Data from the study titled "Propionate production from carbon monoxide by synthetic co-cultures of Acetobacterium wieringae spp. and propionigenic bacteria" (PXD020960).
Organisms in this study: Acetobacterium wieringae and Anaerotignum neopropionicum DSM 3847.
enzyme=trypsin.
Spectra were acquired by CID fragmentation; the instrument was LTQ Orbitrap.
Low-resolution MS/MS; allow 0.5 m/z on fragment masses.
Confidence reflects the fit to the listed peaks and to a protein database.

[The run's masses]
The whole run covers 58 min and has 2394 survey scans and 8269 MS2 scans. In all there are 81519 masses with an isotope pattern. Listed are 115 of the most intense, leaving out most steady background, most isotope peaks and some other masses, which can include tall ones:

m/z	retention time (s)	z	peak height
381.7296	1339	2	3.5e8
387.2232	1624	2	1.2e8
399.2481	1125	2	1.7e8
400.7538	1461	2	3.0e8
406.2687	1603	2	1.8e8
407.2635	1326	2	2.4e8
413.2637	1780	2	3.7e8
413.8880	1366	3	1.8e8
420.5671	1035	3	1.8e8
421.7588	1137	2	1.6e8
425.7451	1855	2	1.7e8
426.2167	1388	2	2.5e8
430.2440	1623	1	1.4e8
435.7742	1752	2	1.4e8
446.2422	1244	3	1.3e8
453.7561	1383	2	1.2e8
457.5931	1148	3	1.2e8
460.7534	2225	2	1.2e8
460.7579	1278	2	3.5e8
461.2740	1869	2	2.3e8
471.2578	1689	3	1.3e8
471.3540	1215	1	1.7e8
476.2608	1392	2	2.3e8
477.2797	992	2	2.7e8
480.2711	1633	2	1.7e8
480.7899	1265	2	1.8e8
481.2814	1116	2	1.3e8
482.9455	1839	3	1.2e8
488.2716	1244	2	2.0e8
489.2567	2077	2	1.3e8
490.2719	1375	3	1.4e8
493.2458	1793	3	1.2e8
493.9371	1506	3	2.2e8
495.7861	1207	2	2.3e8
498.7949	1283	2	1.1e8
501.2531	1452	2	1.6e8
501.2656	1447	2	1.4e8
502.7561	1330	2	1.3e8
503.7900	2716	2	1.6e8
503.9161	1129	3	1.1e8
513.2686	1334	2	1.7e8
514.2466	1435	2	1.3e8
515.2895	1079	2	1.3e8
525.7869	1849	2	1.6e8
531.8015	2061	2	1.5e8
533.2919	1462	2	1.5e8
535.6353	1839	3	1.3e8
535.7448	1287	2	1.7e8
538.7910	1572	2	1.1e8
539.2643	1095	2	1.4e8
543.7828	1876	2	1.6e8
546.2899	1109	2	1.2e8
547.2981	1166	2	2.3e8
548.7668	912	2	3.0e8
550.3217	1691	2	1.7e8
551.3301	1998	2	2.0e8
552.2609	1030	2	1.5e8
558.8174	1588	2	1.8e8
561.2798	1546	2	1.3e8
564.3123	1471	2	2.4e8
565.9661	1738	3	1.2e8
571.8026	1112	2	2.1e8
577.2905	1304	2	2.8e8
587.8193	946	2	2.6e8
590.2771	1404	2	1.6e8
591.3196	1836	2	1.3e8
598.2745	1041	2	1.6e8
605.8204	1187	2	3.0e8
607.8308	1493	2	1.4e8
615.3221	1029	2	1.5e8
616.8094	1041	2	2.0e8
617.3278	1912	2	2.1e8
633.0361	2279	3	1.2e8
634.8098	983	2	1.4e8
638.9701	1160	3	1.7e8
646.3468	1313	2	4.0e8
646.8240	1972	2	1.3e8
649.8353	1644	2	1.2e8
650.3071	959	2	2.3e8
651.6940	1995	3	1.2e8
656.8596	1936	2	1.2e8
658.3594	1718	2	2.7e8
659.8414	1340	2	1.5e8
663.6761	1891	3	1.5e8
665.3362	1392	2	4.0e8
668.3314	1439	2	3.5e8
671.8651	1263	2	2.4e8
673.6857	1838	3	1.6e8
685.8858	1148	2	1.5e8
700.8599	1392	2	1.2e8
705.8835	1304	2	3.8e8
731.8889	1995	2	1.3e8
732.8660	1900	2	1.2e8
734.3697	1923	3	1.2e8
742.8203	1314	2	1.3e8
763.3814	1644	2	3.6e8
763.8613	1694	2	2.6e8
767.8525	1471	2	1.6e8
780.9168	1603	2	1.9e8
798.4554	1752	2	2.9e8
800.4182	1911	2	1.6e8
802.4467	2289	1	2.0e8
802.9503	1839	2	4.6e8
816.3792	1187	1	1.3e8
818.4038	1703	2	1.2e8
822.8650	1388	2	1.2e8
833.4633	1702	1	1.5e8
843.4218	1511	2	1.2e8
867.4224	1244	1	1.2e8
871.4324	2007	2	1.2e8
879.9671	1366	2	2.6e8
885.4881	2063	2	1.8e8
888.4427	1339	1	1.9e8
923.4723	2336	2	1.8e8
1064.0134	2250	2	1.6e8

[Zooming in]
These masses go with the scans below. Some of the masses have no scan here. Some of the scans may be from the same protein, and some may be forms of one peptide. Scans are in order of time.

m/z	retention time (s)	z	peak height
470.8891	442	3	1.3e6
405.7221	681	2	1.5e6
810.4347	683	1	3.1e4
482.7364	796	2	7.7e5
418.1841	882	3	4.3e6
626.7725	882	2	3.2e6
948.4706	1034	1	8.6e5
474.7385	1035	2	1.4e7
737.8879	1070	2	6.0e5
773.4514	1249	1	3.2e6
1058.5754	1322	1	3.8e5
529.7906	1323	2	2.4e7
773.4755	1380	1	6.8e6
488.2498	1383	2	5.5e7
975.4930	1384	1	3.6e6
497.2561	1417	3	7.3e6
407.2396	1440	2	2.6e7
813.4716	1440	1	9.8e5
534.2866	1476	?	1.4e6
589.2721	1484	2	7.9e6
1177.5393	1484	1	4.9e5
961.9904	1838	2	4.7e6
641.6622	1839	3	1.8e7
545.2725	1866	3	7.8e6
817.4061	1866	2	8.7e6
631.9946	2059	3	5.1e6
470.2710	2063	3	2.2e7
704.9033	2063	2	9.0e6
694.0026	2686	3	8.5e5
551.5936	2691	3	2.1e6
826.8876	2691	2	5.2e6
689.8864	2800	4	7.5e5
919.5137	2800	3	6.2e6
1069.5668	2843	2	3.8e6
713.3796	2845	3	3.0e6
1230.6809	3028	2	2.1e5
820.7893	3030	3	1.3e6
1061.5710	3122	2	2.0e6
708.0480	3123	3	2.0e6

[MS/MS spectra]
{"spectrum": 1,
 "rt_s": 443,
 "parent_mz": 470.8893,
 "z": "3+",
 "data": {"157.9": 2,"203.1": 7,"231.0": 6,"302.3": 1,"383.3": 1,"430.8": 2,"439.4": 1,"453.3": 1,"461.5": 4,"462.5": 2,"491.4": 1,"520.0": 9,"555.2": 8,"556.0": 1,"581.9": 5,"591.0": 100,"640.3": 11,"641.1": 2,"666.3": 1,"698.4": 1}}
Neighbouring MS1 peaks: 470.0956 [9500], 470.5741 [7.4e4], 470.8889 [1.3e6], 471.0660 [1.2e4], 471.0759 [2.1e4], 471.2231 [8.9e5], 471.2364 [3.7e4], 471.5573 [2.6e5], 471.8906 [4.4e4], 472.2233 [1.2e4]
Ion assignments: 591.0 (y12²⁺) | 640.3 (y13²⁺) | 520.0 (y10²⁺) | 555.2 (y11²⁺) | 203.1 (a2) | 231.0 (b2) | 581.9 (y12-H2O²⁺)
Candidate: MVAAGTSAHSDHAR
Confidence: probable
Other possibilities: none found
Protein: Carbon monoxide dehydrogenase (cooS, A0A5D0WUD3)

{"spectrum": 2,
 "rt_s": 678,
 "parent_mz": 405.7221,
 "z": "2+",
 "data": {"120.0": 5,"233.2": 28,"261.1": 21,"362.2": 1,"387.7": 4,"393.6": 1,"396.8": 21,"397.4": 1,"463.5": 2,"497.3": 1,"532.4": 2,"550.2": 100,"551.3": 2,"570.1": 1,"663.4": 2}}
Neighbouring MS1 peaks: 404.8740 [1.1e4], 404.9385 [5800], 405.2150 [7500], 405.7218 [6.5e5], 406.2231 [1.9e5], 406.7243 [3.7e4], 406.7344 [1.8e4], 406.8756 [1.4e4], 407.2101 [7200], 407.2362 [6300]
Ion assignments: 550.2 (y5) | 233.2 (a2) | 396.8 (p-H2O²⁺) | 261.1 (b2) | 463.5 (y4) | 551.3 (y5 M+1) | 532.4 (y5-H2O) | 663.4 (y6) | 362.2 (y3)
Candidate: FISTSQK
Confidence: secure
Other possibilities: none found
Protein: Carbon monoxide dehydrogenase (cooS, A0A5D0WUD3)

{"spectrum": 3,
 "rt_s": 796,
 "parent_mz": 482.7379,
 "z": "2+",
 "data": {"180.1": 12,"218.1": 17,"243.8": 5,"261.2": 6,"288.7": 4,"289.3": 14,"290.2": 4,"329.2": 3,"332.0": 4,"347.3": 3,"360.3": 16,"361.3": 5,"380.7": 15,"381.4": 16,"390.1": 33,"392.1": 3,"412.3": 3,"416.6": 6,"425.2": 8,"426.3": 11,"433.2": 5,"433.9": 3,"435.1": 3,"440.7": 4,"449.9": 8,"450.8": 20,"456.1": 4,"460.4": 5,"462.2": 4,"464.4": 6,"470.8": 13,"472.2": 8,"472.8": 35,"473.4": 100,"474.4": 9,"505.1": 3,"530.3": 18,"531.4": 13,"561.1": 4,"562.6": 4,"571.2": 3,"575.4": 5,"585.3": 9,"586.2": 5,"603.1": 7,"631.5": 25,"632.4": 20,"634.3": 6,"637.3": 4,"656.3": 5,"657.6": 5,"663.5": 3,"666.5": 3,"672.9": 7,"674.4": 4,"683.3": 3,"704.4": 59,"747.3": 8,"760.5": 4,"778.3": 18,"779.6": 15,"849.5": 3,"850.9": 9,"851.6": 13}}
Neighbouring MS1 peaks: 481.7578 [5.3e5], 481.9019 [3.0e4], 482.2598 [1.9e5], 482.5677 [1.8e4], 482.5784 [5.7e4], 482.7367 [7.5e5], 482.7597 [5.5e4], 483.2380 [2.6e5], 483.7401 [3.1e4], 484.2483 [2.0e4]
Ion assignments: 473.4 (p-H2O²⁺) | 704.4 (y6) | 390.1 (b3) | 218.1 (y2) | 851.6 (y7) | 426.3 (y7²⁺) | 747.3 (b6) | 261.2 (b2) | 460.4 (y4) | 575.4 (y5) | 505.1 (b4) | 347.3 (y3)
Candidate: IM[+15.9949]EDIEAK
Confidence: secure
Other possibilities: none found
Protein: Carbon monoxide dehydrogenase (cooS, A0A5D0WUD3)

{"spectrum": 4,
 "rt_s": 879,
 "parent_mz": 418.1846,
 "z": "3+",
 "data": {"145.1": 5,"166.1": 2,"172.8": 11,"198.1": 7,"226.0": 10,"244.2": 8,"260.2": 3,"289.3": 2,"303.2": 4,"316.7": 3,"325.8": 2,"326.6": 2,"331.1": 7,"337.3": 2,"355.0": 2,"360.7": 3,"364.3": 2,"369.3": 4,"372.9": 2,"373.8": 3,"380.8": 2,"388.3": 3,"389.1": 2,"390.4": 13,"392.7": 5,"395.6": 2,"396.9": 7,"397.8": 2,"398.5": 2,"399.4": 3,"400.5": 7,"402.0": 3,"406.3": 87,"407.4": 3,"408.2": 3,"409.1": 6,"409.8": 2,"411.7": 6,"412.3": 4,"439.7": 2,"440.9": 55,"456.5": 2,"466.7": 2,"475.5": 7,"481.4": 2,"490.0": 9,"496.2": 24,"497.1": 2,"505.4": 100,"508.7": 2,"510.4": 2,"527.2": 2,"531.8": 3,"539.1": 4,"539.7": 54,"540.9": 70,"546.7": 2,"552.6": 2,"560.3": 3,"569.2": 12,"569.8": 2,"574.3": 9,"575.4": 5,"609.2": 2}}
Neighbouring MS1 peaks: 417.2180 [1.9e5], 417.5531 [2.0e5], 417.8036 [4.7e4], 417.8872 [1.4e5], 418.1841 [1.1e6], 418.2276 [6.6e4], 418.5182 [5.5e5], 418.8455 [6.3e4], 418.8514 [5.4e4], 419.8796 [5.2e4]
Ion assignments: 505.4 (y7²⁺) | 540.9 (y8²⁺) | 440.9 (y6²⁺) | 539.7 (b9²⁺) | 496.2 (y7-H2O²⁺) | 390.4 (y5²⁺) | 569.2 (y9²⁺) | 172.8 (b2) | 226.0 (b3-H2O) | 244.2 (b3) | 331.1 (y2)
Candidate: DGAETM[+15.9949]WDRR
Confidence: secure
Other possibilities: none found
Protein: Carbon monoxide dehydrogenase (cooS, A0A5D0WUD3)

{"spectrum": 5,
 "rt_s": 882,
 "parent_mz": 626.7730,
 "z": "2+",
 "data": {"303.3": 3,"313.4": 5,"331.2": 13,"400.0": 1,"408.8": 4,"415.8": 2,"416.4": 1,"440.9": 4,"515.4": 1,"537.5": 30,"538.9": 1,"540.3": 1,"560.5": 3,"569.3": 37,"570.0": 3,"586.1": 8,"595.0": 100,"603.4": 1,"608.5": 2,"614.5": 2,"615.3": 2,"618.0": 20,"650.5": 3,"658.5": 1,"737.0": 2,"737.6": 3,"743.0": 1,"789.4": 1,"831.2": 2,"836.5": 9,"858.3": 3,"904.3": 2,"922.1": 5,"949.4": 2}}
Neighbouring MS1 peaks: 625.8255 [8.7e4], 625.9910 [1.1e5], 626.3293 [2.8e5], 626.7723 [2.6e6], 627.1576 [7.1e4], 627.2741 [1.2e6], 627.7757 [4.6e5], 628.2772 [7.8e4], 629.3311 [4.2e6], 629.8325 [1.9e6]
Same neutral mass as scan 4, at another charge and at about the same time. Recurring here: scan 4's y2, y6²⁺ and y9²⁺.
Ion assignments: 569.3 (y9²⁺) | 618.0 (p-H2O²⁺) | 331.2 (y2) | 922.1 (b8) | 313.4 (y2-H2O) | 440.9 (y6²⁺) | 614.5 (y4-H2O)
Candidate: DGAETM[+15.9949]WDRR
Confidence: probable
Other possibilities: none found
Protein: Carbon monoxide dehydrogenase (cooS, A0A5D0WUD3)

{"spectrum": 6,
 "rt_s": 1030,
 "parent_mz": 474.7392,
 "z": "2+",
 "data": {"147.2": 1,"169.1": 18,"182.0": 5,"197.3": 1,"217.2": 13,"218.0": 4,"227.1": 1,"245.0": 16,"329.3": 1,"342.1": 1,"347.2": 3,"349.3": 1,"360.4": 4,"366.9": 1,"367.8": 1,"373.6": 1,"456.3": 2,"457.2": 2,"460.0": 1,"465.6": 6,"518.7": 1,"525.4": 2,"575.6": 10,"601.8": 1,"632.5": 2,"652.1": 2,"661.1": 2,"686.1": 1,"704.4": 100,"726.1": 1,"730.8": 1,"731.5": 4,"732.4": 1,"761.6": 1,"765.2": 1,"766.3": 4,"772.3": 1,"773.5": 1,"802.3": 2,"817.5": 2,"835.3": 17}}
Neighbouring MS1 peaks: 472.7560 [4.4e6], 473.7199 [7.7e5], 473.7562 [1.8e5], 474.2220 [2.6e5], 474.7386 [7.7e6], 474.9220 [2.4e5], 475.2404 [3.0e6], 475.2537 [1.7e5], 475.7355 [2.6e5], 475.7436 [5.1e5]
Compared with scan 3, the neutral mass is about 16.00 Da lighter. Shared peaks include scan 3's y3, y5 and y6. Shifted by that mass: that scan's b2 to 245.0, b6 to 731.5, y7 to 835.3.
Ion assignments: 704.4 (y6) | 835.3 (y7) | 245.0 (b2) | 217.2 (a2) | 575.6 (y5) | 465.6 (p-H2O²⁺) | 731.5 (b6) | 347.2 (y3) | 802.3 (b7) | 732.4 (b6 M+1)
Candidate: IMEDIEAK
Confidence: secure
Other possibilities: none found
Protein: Carbon monoxide dehydrogenase (cooS, A0A5D0WUD3)

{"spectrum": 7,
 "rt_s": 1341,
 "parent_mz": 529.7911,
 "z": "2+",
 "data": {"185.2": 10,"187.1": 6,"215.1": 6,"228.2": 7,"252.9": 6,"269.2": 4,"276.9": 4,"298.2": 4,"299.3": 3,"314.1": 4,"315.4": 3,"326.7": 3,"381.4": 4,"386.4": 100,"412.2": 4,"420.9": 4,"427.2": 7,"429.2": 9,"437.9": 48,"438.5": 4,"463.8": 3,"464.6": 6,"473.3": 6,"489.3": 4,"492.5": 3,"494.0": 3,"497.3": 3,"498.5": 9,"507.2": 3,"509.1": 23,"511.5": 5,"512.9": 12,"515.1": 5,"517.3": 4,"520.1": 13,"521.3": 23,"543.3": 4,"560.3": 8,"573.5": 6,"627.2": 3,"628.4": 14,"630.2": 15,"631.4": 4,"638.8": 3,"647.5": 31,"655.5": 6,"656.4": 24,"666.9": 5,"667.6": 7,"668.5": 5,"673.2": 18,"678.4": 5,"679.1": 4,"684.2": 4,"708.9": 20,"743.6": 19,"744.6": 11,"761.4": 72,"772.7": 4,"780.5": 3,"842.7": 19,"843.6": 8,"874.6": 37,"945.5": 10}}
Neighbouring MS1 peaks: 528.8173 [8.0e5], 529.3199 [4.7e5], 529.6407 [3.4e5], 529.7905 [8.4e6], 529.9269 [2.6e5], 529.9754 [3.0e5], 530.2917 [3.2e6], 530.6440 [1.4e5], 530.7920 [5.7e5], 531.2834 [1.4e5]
Ion assignments: 386.4 (y3) | 761.4 (y6) | 437.9 (y7²⁺) | 874.6 (y7) | 647.5 (y5) | 656.4 (b6-NH3) | 673.2 (b6) | 945.5 (y8) | 185.2 (b2) | 655.5 (b6-H2O) | 298.2 (b3) | 412.2 (b4)
Candidate: IAINNFPNR
Confidence: secure
Other possibilities: none found
Protein: Carbon monoxide dehydrogenase (cooS, A0A5D0WUD3)

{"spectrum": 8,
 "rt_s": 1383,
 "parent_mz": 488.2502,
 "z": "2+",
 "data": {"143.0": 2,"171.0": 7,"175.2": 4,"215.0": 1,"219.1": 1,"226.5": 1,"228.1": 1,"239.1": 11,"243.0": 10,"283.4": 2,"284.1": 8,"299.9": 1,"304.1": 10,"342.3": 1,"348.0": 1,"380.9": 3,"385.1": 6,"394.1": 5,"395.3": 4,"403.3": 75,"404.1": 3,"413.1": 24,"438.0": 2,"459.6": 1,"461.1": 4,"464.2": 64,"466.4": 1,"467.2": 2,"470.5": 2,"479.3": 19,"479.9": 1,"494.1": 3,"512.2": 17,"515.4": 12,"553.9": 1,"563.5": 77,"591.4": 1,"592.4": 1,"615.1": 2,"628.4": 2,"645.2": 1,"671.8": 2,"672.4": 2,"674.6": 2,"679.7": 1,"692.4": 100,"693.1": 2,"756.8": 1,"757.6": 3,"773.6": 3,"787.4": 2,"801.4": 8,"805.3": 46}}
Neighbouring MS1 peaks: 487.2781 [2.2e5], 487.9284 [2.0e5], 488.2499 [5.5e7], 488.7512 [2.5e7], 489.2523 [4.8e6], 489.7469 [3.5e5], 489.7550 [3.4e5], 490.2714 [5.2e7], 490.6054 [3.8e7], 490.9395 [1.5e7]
Ion assignments: 692.4 (y5) | 563.5 (y4) | 403.3 (y6²⁺) | 464.2 (y3) | 805.3 (y6) | 413.1 (b4) | 479.3 (p-H2O²⁺) | 512.2 (b5) | 304.1 (y2) | 284.1 (b3) | 801.4 (b7) | 171.0 (b2) | 385.1 (a4) | 394.1 (y6-H2O²⁺) | 175.2 (y1) | 494.1 (b5-H2O)
Candidate: GLLEVC[+57.0215]ER
Confidence: secure
Other possibilities: none found
Protein: Carbon monoxide dehydrogenase (cooS, A0A5D0WUD3)

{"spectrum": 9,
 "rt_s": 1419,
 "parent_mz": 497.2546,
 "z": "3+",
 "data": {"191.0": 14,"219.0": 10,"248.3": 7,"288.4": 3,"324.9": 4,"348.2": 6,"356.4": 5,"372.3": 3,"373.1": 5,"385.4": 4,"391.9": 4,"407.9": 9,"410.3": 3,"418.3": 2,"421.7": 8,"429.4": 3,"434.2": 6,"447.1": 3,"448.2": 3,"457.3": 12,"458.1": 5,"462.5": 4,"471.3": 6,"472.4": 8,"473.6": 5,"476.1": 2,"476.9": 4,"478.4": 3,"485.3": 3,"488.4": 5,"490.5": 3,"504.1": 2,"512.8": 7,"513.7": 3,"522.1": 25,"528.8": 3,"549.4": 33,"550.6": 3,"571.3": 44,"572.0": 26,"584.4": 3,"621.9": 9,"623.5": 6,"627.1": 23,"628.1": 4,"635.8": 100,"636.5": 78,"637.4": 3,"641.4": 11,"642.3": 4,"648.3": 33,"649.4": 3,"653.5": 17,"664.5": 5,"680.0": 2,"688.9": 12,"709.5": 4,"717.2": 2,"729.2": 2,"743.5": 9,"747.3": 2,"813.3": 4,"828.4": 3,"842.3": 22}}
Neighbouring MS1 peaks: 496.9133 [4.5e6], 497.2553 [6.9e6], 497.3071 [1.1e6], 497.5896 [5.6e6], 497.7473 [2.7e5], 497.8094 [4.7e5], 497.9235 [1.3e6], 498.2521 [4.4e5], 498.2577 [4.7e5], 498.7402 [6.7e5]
Ion assignments: 648.3 (y6) | 549.4 (y5) | 842.3 (b7) | 653.5 (y11²⁺) | 688.9 (y12²⁺) | 621.9 (b11²⁺) | 743.5 (b6) | 421.7 (b7²⁺) | 248.3 (y2) | 434.2 (y4) | 324.9 (y6²⁺) | 550.6 (y5 M+1) | 649.4 (y6 M+1) | 747.3 (y7)
Candidate: IAKEWDVVDADTK
Confidence: secure
Other possibilities: none found
Protein: Carbon monoxide dehydrogenase (cooS, A0A5D0WUD3)

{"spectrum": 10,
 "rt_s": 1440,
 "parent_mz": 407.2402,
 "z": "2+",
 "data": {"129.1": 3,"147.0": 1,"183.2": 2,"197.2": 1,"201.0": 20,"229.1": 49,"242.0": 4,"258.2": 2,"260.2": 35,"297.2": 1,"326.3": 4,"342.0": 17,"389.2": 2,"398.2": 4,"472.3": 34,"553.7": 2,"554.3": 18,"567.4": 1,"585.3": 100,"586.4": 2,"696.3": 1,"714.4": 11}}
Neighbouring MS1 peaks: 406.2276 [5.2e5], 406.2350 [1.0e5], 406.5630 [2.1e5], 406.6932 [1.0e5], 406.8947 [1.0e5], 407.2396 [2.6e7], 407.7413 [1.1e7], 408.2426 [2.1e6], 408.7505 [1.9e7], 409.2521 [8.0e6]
Ion assignments: 585.3 (y5) | 229.1 (b2) | 260.2 (y2) | 472.3 (y4) | 201.0 (a2) | 554.3 (b5) | 342.0 (b3) | 714.4 (y6) | 398.2 (p-H2O²⁺) | 242.0 (y2-H2O) | 129.1 (y1-H2O) | 586.4 (y5 M+1) | 567.4 (y5-H2O)
Candidate: VEIPDIK
Confidence: secure
Other possibilities: none found
Protein: Carbon monoxide dehydrogenase (cooS, A0A5D0WUD3)

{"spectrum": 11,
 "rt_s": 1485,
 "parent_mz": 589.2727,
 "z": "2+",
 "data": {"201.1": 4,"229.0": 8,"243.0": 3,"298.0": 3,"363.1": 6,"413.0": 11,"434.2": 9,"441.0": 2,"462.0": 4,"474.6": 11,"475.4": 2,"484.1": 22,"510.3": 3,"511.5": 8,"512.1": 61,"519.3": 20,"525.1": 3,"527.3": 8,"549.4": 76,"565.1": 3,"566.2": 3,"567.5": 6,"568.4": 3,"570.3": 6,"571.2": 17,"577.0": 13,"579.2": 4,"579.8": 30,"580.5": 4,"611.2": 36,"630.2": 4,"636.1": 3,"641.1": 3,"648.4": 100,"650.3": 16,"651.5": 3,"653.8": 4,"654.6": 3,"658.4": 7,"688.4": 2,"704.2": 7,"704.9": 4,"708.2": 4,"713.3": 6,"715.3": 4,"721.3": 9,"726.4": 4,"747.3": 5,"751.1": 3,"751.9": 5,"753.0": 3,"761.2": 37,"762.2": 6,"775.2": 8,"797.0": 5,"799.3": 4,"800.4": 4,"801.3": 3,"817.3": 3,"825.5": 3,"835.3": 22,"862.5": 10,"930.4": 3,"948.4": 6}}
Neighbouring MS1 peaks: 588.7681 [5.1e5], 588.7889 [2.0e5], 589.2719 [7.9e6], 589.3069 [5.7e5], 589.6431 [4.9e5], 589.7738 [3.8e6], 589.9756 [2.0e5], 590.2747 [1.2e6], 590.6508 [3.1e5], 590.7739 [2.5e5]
Relative to scan 9, this peptide measures about 312.21 Da lighter. Recurring here: scan 9's y4, y5 and y6.
Ion assignments: 648.4 (y6) | 549.4 (y5) | 512.1 (b4-H2O) | 611.2 (b5-H2O) | 413.0 (b3-H2O) | 862.5 (y8) | 434.2 (y4) | 363.1 (y3) | 726.4 (b6-H2O) | 298.0 (b2-H2O) | 930.4 (b8)
Candidate: EWDVVDADTK
Confidence: secure
Other possibilities: none found
Protein: Carbon monoxide dehydrogenase (cooS, A0A5D0WUD3)

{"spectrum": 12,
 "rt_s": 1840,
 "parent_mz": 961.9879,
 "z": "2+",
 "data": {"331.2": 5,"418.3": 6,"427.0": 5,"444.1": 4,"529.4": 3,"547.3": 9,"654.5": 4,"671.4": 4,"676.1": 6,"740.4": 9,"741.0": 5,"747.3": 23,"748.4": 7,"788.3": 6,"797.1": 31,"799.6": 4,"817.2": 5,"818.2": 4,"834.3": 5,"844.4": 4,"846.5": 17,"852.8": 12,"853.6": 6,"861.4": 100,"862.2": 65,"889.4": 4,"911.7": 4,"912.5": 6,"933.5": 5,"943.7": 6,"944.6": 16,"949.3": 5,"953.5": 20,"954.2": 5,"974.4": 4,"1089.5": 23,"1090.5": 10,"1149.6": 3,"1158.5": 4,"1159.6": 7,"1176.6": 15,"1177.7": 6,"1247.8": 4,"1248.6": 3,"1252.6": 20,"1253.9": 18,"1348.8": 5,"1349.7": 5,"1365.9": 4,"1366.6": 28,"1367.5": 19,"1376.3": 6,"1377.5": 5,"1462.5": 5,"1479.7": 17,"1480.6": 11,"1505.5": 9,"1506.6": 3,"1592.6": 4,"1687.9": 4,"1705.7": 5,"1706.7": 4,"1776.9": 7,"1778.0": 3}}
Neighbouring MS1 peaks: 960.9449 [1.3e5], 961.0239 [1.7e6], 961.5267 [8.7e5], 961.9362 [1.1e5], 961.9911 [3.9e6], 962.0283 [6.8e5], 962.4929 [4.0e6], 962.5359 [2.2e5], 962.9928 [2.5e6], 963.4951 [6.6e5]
Ion assignments: 861.4 (y15²⁺) | 797.1 (y14²⁺ or b14²⁺) | 1366.6 (y12) | 747.3 (y7) | 1089.5 (y10) | 1252.6 (y11) | 1367.5 (y12 M+1) | 1479.7 (y13) | 846.5 (y8) | 1176.6 (b10) | 1480.6 (y13 M+1) | 1090.5 (y10 M+1) | 547.3 (y5) | 1505.5 (b13) | 740.4 (y13²⁺) | 1159.6 (b10-NH3) | 748.4 (y7 M+1) | 1776.9 (b16) | 418.3 (y4) | 1177.7 (b10 M+1) | 331.2 (y3) | 834.3 (b7) | 1705.7 (b15) | 817.2 (b7-NH3) | 949.3 (b8) | 1349.7 (y12-NH3) | 427.0 (b4-NH3) | 1158.5 (b10-H2O) | 1706.7 (b15 M+1) | 974.4 (y9) | 1592.6 (b14) | 444.1 (b4) | 671.4 (b6) | 1687.9 (b15-H2O) | 1506.6 (b13 M+1) | 1778.0 (b16 M+1)
Candidate: SNEILNYDKVAEESLAK
Confidence: secure
Other possibilities: none found
Protein: Carbon monoxide dehydrogenase (cooS, A0A5D0WUD3)

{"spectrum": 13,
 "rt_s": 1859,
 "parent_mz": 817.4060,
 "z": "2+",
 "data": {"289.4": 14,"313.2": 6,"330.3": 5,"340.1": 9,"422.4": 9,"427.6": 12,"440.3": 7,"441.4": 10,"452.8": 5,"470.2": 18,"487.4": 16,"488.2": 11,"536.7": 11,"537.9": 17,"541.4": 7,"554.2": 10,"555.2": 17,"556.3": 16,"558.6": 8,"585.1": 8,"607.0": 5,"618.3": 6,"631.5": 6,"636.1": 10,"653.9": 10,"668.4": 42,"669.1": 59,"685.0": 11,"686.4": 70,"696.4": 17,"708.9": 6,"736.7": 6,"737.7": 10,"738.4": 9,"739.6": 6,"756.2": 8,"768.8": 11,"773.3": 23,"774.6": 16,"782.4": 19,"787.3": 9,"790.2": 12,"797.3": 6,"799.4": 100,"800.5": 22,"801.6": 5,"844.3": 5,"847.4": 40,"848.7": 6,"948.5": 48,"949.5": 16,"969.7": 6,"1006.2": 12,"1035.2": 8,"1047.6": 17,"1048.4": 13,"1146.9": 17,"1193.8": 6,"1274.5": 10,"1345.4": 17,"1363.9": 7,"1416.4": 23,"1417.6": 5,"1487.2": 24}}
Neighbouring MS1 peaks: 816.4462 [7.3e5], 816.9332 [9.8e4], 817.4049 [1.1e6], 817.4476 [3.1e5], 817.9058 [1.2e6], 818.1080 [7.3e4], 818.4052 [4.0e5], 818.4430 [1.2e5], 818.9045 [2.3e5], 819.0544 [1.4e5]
Ion assignments: 686.4 (b6) | 948.5 (y10) | 668.4 (b6-H2O) | 847.4 (y9) | 773.3 (y8-NH3) | 470.2 (b4-H2O or y5-H2O) | 1047.6 (y11) | 1345.4 (b13) | 949.5 (y10 M+1) | 289.4 (y3) | 1048.4 (y11 M+1) | 790.2 (y8) | 488.2 (b4 or y5) | 653.9 (y13²⁺) | 1274.5 (b12) | 787.3 (b7) | 541.4 (y6-H2O) | 844.3 (b8)
Candidate: DVIC[+57.0215]VVTGC[+57.0215]AAQAAAK
Confidence: secure
Other possibilities: none found
Protein: Carbon monoxide dehydrogenase (cooS, A0A5D0WUD3)

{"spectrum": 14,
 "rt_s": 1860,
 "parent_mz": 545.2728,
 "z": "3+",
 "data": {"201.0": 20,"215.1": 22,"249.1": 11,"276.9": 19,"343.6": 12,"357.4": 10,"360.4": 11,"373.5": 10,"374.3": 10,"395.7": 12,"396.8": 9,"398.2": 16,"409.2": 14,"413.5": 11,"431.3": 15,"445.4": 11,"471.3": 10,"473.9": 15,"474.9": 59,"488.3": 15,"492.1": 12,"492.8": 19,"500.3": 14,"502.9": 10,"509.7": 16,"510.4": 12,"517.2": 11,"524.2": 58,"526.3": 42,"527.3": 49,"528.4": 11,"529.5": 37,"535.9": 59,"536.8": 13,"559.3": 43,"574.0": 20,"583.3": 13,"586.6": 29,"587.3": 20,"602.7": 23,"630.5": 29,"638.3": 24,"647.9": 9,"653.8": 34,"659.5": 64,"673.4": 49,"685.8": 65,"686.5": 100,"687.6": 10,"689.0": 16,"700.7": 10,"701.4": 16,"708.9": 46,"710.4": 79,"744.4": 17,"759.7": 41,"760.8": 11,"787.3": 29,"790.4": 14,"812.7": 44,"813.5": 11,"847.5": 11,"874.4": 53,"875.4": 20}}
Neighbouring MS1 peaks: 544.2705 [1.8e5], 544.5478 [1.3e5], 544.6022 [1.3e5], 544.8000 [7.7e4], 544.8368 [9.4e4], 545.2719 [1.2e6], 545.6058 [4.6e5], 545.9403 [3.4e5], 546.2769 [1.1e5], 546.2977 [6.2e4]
Same neutral mass as scan 13, at another charge and at about the same time. The peaks in common include that scan's b7, y8 and y13²⁺.
Ion assignments: 710.4 (y14²⁺) | 474.9 (y10²⁺) | 524.2 (y11²⁺) | 673.4 (b13²⁺) | 708.9 (b14²⁺) | 559.3 (y6) | 759.7 (y15²⁺) | 529.5 (b10-H2O²⁺) | 653.8 (y13²⁺) | 787.3 (b7) | 215.1 (b2) | 587.3 (b5) | 574.0 (y12²⁺ or b11²⁺) | 744.4 (b15²⁺) | 488.3 (y5) | 790.4 (y8) | 395.7 (y8²⁺) | 502.9 (b9²⁺)
Candidate: DVIC[+57.0215]VVTGC[+57.0215]AAQAAAK
Confidence: secure
Other possibilities: none found
Protein: Carbon monoxide dehydrogenase (cooS, A0A5D0WUD3)

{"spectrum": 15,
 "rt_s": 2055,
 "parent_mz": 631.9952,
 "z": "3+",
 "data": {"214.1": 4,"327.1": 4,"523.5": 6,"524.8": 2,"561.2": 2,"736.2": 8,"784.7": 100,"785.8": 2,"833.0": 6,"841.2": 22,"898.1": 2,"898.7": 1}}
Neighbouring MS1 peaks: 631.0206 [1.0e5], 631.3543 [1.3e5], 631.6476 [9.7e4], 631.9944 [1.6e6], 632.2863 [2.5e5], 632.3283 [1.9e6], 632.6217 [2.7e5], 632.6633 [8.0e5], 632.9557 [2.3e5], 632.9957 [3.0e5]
Ion assignments: 784.7 (y14²⁺) | 841.2 (y15²⁺) | 736.2 (y13²⁺) | 523.5 (y14³⁺) | 214.1 (b2) | 327.1 (b3) | 561.2 (y15³⁺) | 898.1 (y16²⁺)
Candidate: VNIPPVLHMGSC[+57.0215]VDISR
Confidence: probable
Other possibilities: none found
Protein: Carbon monoxide dehydrogenase (cooS, A0A5D0WUD3)

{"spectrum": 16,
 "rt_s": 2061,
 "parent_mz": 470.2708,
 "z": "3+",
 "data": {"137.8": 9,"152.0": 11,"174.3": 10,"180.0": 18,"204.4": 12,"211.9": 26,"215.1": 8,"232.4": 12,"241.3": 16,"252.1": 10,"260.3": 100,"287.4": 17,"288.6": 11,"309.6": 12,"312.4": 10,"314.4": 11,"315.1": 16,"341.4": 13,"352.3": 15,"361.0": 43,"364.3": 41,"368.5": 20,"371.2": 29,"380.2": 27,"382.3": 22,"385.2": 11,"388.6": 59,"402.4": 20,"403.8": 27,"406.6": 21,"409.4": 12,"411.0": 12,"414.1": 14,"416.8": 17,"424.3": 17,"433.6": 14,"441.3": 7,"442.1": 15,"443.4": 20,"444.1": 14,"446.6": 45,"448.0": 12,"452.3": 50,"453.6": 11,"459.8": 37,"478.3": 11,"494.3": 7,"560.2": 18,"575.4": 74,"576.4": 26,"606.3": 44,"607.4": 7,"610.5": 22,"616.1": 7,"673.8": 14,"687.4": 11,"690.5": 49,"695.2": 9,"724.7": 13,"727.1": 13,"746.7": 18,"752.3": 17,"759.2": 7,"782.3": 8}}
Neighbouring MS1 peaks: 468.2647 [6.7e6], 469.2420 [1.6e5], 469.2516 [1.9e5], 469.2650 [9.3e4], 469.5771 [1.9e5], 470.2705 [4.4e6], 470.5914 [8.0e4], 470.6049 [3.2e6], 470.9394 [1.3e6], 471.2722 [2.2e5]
Ion assignments: 260.3 (y2) | 575.4 (b10²⁺) | 690.5 (b6) | 606.3 (y5) | 364.3 (b3) | 402.4 (b7²⁺) | 607.4 (y5 M+1)
Candidate: ILHLVNLC[+57.0215]ADLK
Confidence: probable
Other possibilities: none found
Protein: Carbon monoxide dehydrogenase (cooS, A0A5D0WUD3)

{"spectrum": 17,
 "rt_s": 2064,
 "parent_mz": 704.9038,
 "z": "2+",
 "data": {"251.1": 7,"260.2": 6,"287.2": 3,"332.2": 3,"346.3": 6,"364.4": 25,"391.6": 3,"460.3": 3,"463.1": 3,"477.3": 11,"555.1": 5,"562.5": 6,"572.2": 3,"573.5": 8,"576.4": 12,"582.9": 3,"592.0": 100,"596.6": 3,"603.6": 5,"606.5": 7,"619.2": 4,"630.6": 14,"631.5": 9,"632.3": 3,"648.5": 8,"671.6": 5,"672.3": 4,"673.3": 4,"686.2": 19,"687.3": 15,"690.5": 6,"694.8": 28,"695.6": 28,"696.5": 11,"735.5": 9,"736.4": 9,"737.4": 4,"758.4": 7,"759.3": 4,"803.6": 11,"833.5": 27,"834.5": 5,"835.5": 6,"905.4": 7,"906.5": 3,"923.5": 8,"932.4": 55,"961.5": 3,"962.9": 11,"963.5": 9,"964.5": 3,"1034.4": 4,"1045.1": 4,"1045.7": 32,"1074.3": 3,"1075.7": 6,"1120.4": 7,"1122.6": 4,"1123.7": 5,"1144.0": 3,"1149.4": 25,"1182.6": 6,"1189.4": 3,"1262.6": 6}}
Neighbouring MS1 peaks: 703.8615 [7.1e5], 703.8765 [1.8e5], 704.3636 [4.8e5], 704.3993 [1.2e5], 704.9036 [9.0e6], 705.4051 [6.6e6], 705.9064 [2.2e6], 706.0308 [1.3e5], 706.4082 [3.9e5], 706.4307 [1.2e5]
The same neutral mass as scan 16, at another charge and at about the same time. Recurring here: scan 16's b3, b6, y2 and y5.
Ion assignments: 592.0 (y10²⁺) | 932.4 (y8) | 1045.7 (y9) | 833.5 (y7) | 364.4 (b3) | 1149.4 (b10) | 576.4 (b5) | 477.3 (b4) | 803.6 (b7) | 963.5 (b8) | 648.5 (y11²⁺) | 606.5 (y5) | 690.5 (b6) | 1182.6 (y10) | 346.3 (b3-H2O) | 1262.6 (b11) | 260.2 (y2) | 834.5 (y7 M+1) | 673.3 (b6-NH3) | 1034.4 (b9) | 672.3 (b6-H2O) | 964.5 (b8 M+1)
Candidate: ILHLVNLC[+57.0215]ADLK
Confidence: secure
Other possibilities: none found
Protein: Carbon monoxide dehydrogenase (cooS, A0A5D0WUD3)

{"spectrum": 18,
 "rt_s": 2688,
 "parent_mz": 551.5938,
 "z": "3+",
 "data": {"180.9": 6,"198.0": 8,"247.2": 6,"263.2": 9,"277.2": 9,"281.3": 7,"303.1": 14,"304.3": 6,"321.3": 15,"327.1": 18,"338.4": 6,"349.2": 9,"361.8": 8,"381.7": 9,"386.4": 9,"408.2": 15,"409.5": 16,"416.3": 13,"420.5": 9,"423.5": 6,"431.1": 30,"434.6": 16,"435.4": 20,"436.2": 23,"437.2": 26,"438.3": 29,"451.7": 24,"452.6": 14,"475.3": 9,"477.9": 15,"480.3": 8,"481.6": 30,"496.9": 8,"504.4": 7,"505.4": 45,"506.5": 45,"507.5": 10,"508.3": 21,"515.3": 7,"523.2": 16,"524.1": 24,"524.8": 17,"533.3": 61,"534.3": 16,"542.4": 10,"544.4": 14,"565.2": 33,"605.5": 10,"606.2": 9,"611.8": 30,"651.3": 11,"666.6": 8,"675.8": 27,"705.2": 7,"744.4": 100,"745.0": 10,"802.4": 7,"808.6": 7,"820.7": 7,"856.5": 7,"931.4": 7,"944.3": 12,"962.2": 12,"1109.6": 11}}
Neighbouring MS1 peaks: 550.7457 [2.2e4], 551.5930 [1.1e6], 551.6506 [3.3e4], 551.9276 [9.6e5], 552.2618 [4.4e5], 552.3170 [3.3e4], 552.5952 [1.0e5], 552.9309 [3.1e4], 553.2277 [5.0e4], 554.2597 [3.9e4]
Ion assignments: 744.4 (b13²⁺) | 431.1 (y4) | 481.6 (b8²⁺) | 611.8 (b10²⁺) | 675.8 (b12²⁺) | 408.2 (b7-H2O²⁺) | 544.4 (y5) | 303.1 (y2) | 962.2 (b8) | 1109.6 (b9) | 606.2 (b5) | 931.4 (y8-NH3) | 515.3 (y9-H2O²⁺) | 705.2 (b6) | 802.4 (y7-H2O)
Candidate: LM[+15.9949]TEDVQEFIGAHF
Confidence: secure
Other possibilities: none found
Protein: Carbon monoxide dehydrogenase (cooS, A0A5D0WUD3)

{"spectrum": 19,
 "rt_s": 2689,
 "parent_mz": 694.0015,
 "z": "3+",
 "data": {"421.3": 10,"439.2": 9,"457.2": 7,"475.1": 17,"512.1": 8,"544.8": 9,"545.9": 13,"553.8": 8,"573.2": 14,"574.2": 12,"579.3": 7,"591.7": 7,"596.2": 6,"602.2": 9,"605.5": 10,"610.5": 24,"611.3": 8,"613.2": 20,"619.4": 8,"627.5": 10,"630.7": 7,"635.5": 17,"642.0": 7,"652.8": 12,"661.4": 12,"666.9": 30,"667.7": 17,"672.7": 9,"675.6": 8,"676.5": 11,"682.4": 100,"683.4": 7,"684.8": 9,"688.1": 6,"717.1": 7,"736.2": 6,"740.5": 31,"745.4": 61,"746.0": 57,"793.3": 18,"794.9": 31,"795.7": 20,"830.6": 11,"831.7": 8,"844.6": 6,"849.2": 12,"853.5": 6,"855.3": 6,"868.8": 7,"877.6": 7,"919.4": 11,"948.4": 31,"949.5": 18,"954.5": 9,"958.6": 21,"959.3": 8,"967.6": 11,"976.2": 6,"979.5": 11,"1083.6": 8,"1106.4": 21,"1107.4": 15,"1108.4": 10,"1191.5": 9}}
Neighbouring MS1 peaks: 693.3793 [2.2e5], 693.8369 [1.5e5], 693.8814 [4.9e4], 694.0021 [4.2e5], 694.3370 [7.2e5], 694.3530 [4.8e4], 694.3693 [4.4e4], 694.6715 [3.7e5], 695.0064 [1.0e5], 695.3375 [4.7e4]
Ion assignments: 745.4 (y13²⁺) | 794.9 (y14²⁺) | 740.5 (y6) | 958.6 (b17-H2O²⁺) | 613.2 (y16³⁺) | 793.3 (b7-H2O) | 635.5 (y11²⁺) | 475.1 (b4-NH3) | 573.2 (b5-H2O) | 919.4 (y16²⁺) | 967.6 (b17²⁺ or y17-H2O²⁺) | 605.5 (b11-H2O²⁺) | 954.5 (y8) | 512.1 (y4) | 1083.6 (y9) | 717.1 (y12²⁺) | 591.7 (y10²⁺) | 688.1 (p-H2O³⁺)
Candidate: QDTM[+15.9949]VGYSVETIIDHLDK
Confidence: secure
Other possibilities: none found
Protein: Carbon monoxide dehydrogenase (cooS, A0A5D0WUD3)

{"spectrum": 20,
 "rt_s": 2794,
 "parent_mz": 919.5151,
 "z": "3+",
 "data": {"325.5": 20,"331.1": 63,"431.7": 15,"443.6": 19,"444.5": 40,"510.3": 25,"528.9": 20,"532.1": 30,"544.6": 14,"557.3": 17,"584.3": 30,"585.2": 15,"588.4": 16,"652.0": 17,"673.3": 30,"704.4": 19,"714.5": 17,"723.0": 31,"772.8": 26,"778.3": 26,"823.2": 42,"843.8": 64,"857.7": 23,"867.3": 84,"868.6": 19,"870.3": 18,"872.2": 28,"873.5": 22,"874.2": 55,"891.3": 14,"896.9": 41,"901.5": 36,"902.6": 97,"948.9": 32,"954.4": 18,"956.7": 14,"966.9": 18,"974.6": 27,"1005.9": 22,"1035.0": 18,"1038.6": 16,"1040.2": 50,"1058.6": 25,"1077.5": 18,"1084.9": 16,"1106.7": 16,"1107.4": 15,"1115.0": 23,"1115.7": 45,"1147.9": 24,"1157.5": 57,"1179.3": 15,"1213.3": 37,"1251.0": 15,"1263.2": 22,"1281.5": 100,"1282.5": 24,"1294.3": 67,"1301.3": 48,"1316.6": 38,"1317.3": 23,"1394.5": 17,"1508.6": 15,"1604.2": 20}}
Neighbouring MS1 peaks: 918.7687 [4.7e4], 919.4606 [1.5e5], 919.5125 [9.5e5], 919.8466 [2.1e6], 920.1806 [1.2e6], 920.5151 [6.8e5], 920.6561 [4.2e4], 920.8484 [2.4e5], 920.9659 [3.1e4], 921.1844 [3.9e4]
Ion assignments: 867.3 (b8-H2O or b17-H2O²⁺) | 1157.5 (b22²⁺) | 1040.2 (b20²⁺) | 823.2 (y15²⁺) | 1316.6 (y12) | 1213.3 (b12) | 723.0 (y13²⁺) | 974.6 (b19-H2O²⁺) | 772.8 (y14²⁺) | 1058.6 (y20²⁺) | 510.3 (b5-H2O) | 1115.0 (y21²⁺) | 1106.7 (y10 or y21-NH3²⁺) | 1179.3 (y22²⁺)
Candidate: VVNSQLEDGLGTVKPLTDVIYAGVIR
Confidence: probable
Other possibilities: none found
Protein: Carbon monoxide dehydrogenase (cooS, A0A5D0WUD3)

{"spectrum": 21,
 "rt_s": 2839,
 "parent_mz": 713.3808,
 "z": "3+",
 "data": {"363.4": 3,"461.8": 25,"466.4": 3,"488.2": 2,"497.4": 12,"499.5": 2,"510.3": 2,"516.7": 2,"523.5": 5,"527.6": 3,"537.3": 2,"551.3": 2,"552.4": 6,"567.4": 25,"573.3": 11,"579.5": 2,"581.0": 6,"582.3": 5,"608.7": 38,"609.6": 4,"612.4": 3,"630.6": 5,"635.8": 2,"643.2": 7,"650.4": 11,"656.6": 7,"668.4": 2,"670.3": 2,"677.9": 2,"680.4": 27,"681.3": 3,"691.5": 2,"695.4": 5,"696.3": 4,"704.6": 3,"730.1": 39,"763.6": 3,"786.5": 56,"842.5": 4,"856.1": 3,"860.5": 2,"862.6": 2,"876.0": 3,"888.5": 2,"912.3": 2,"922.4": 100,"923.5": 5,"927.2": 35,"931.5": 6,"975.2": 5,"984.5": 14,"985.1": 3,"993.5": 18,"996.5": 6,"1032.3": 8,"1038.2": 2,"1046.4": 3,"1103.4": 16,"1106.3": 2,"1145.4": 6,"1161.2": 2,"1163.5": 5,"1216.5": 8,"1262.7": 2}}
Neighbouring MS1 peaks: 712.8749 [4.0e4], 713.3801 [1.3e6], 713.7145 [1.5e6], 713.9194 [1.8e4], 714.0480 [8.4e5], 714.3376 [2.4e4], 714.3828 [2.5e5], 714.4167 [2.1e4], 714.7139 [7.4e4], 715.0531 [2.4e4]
Ion assignments: 922.4 (y7) | 786.5 (y14²⁺) | 730.1 (y13²⁺) | 608.7 (b13²⁺) | 927.2 (y17²⁺) | 680.4 (b7) | 461.8 (y7²⁺) | 567.4 (b6) | 993.5 (y8) | 984.5 (y18²⁺) | 497.4 (y8²⁺) | 573.3 (b12²⁺ or y10-H2O²⁺) | 996.5 (b19²⁺) | 923.5 (y7 M+1) | 1163.5 (y10) | 888.5 (b17²⁺) | 510.3 (y4) | 1262.7 (y11)
Candidate: GIDPALLPVVGIAPEWM[+15.9949]SEK
Confidence: secure
Other possibilities: none found
Protein: Carbon monoxide dehydrogenase (cooS, A0A5D0WUD3)

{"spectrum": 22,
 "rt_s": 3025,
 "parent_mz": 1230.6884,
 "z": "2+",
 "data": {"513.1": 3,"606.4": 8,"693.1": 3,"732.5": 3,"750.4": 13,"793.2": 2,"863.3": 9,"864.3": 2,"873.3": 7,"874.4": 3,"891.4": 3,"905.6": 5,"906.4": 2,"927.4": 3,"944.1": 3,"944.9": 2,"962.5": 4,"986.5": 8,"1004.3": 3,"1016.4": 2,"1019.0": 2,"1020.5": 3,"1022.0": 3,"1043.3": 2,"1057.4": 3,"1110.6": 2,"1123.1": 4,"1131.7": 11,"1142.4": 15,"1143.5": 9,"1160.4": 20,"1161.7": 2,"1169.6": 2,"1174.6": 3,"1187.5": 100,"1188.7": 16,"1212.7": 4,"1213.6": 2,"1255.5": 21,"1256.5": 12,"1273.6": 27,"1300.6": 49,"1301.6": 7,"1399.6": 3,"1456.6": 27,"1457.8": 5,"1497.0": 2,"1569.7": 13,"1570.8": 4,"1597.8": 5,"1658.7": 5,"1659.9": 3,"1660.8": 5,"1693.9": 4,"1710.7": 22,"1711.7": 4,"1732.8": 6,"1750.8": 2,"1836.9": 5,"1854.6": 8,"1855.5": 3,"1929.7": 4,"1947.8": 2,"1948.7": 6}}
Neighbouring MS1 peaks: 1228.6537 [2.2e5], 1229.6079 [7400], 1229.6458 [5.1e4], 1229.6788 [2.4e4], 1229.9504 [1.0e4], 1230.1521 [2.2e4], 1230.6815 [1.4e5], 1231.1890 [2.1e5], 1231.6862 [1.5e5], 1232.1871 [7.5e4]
Ion assignments: 1187.5 (y11) | 1300.6 (y12) | 1273.6 (b13) | 1456.6 (y14) | 1710.7 (b17) | 1255.5 (b13-H2O) | 1160.4 (b12) | 1142.4 (b12-H2O) | 1569.7 (y15) | 750.4 (y7) | 1131.7 (y22²⁺) | 863.3 (y8) | 986.5 (b10-H2O) | 1854.6 (b19) | 606.4 (y5) | 1301.6 (y12 M+1) | 873.3 (b9-H2O) | 1732.8 (y16) | 1597.8 (b16) | 1457.8 (y14 M+1) | 1836.9 (b19-H2O) | 1570.8 (y15 M+1) | 1711.7 (b17 M+1) | 962.5 (y9) | 1929.7 (y18-H2O) | 1693.9 (b17-NH3) | 1004.3 (b10) | 891.4 (b9) | 1855.5 (b19 M+1) | 1399.6 (y13) | 693.1 (y6) | 513.1 (b6) | 864.3 (y8 M+1) | 1750.8 (b18-NH3) | 1947.8 (y18) | 1043.3 (b11-H2O) | 1169.6 (y11-H2O)
Candidate: VVGSGINTYLGVIPQVLGSPNFTK
Confidence: secure
Other possibilities: none found
Protein: Carbon monoxide dehydrogenase (cooS, A0A5D0WUD3)

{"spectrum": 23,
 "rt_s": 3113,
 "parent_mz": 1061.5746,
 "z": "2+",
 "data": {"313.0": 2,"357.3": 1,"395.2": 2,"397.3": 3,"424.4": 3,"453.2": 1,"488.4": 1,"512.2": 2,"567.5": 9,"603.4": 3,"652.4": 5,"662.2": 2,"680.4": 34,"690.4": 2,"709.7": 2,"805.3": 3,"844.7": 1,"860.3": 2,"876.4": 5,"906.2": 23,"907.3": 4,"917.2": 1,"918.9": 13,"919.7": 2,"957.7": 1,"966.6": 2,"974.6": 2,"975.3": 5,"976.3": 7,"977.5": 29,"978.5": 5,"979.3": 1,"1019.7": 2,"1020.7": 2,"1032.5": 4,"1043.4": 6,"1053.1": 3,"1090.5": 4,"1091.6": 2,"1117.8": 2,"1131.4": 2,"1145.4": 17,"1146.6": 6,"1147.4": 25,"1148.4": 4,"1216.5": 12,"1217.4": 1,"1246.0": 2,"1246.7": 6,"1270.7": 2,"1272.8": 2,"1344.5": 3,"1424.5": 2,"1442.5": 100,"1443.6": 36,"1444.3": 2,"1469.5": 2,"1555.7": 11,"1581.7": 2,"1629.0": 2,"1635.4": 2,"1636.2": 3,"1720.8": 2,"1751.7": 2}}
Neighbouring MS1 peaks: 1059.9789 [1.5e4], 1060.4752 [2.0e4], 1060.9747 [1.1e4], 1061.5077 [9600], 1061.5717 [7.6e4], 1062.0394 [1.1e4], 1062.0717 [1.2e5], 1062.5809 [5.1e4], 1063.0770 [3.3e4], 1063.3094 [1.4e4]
Relative to scan 21, the neutral mass is about 15.99 Da lighter. The peaks in common include that scan's b6. Moved by the same mass, divided by the ion's charge: that scan's y7 to 906.2, y8 to 977.5, y10 to 1147.4, y11 to 1246.7, y17²⁺ to 918.9.
Ion assignments: 1442.5 (y13) | 1443.6 (y13 M+1) | 680.4 (b7 or y5) | 977.5 (y8) | 1147.4 (y10) | 906.2 (y7) | 1145.4 (b12) | 918.9 (y17²⁺) | 1216.5 (b13) | 1555.7 (y14) | 567.5 (b6) | 976.3 (y18²⁺) | 1246.7 (y11) | 975.3 (b10) | 978.5 (y8 M+1) | 876.4 (b9) | 652.4 (a7) | 1090.5 (y9) | 1148.4 (y10 M+1) | 1032.5 (b11) | 907.3 (y7 M+1) | 1091.6 (y9 M+1) | 1217.4 (b13 M+1)
Candidate: GIDPALLPVVGIAPEWMSEK
Confidence: secure
Other possibilities: none found
Protein: Carbon monoxide dehydrogenase (cooS, A0A5D0WUD3)

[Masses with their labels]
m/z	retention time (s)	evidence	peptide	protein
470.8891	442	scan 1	MVAAGTSAHSDHAR	cooS
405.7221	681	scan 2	FISTSQK	cooS
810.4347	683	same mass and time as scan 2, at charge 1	FISTSQK	cooS
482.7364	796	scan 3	IM[+15.9949]EDIEAK	cooS
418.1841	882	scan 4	DGAETM[+15.9949]WDRR	cooS
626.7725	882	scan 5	DGAETM[+15.9949]WDRR	cooS
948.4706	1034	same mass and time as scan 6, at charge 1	IMEDIEAK	cooS
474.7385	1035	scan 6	IMEDIEAK	cooS
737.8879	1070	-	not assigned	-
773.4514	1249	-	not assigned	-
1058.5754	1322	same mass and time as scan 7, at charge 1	IAINNFPNR	cooS
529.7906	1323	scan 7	IAINNFPNR	cooS
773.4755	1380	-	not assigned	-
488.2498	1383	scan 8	GLLEVC[+57.0215]ER	cooS
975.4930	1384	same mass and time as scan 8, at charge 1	GLLEVC[+57.0215]ER	cooS
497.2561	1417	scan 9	IAKEWDVVDADTK	cooS
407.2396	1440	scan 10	VEIPDIK	cooS
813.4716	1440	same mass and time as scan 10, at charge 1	VEIPDIK	cooS
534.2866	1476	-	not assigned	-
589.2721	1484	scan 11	EWDVVDADTK	cooS
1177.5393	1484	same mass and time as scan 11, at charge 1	EWDVVDADTK	cooS
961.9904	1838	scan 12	SNEILNYDKVAEESLAK	cooS
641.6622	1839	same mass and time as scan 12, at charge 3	SNEILNYDKVAEESLAK	cooS
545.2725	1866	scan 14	DVIC[+57.0215]VVTGC[+57.0215]AAQAAAK	cooS
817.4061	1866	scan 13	DVIC[+57.0215]VVTGC[+57.0215]AAQAAAK	cooS
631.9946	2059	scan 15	VNIPPVLHMGSC[+57.0215]VDISR	cooS
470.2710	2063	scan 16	ILHLVNLC[+57.0215]ADLK	cooS
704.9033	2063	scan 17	ILHLVNLC[+57.0215]ADLK	cooS
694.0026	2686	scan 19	QDTM[+15.9949]VGYSVETIIDHLDK	cooS
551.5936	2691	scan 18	LM[+15.9949]TEDVQEFIGAHF	cooS
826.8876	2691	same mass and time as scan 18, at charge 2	LM[+15.9949]TEDVQEFIGAHF	cooS
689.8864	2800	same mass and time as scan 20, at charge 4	VVNSQLEDGLGTVKPLTDVIYAGVIR	cooS
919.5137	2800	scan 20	VVNSQLEDGLGTVKPLTDVIYAGVIR	cooS
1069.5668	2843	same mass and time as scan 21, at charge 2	GIDPALLPVVGIAPEWM[+15.9949]SEK	cooS
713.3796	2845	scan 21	GIDPALLPVVGIAPEWM[+15.9949]SEK	cooS
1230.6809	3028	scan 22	VVGSGINTYLGVIPQVLGSPNFTK	cooS
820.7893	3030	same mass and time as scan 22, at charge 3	VVGSGINTYLGVIPQVLGSPNFTK	cooS
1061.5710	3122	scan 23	GIDPALLPVVGIAPEWMSEK	cooS
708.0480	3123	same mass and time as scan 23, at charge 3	GIDPALLPVVGIAPEWMSEK	cooS

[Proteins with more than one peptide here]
- Scans 1, 2, 3, 4, 5, 6, 7, 8, 9, 10, 11, 12, 13, 14, 15, 16, 17, 18, 19, 20, 21, 22 and 23: 18 peptides of Carbon monoxide dehydrogenase (cooS, A0A5D0WUD3). These scans cover residues 2-18, 22-31, 85-98, 124-136, 350-356, 382-390, 395-445, 475-490, 505-561, 569-606 and 619-626 of its 632 residues.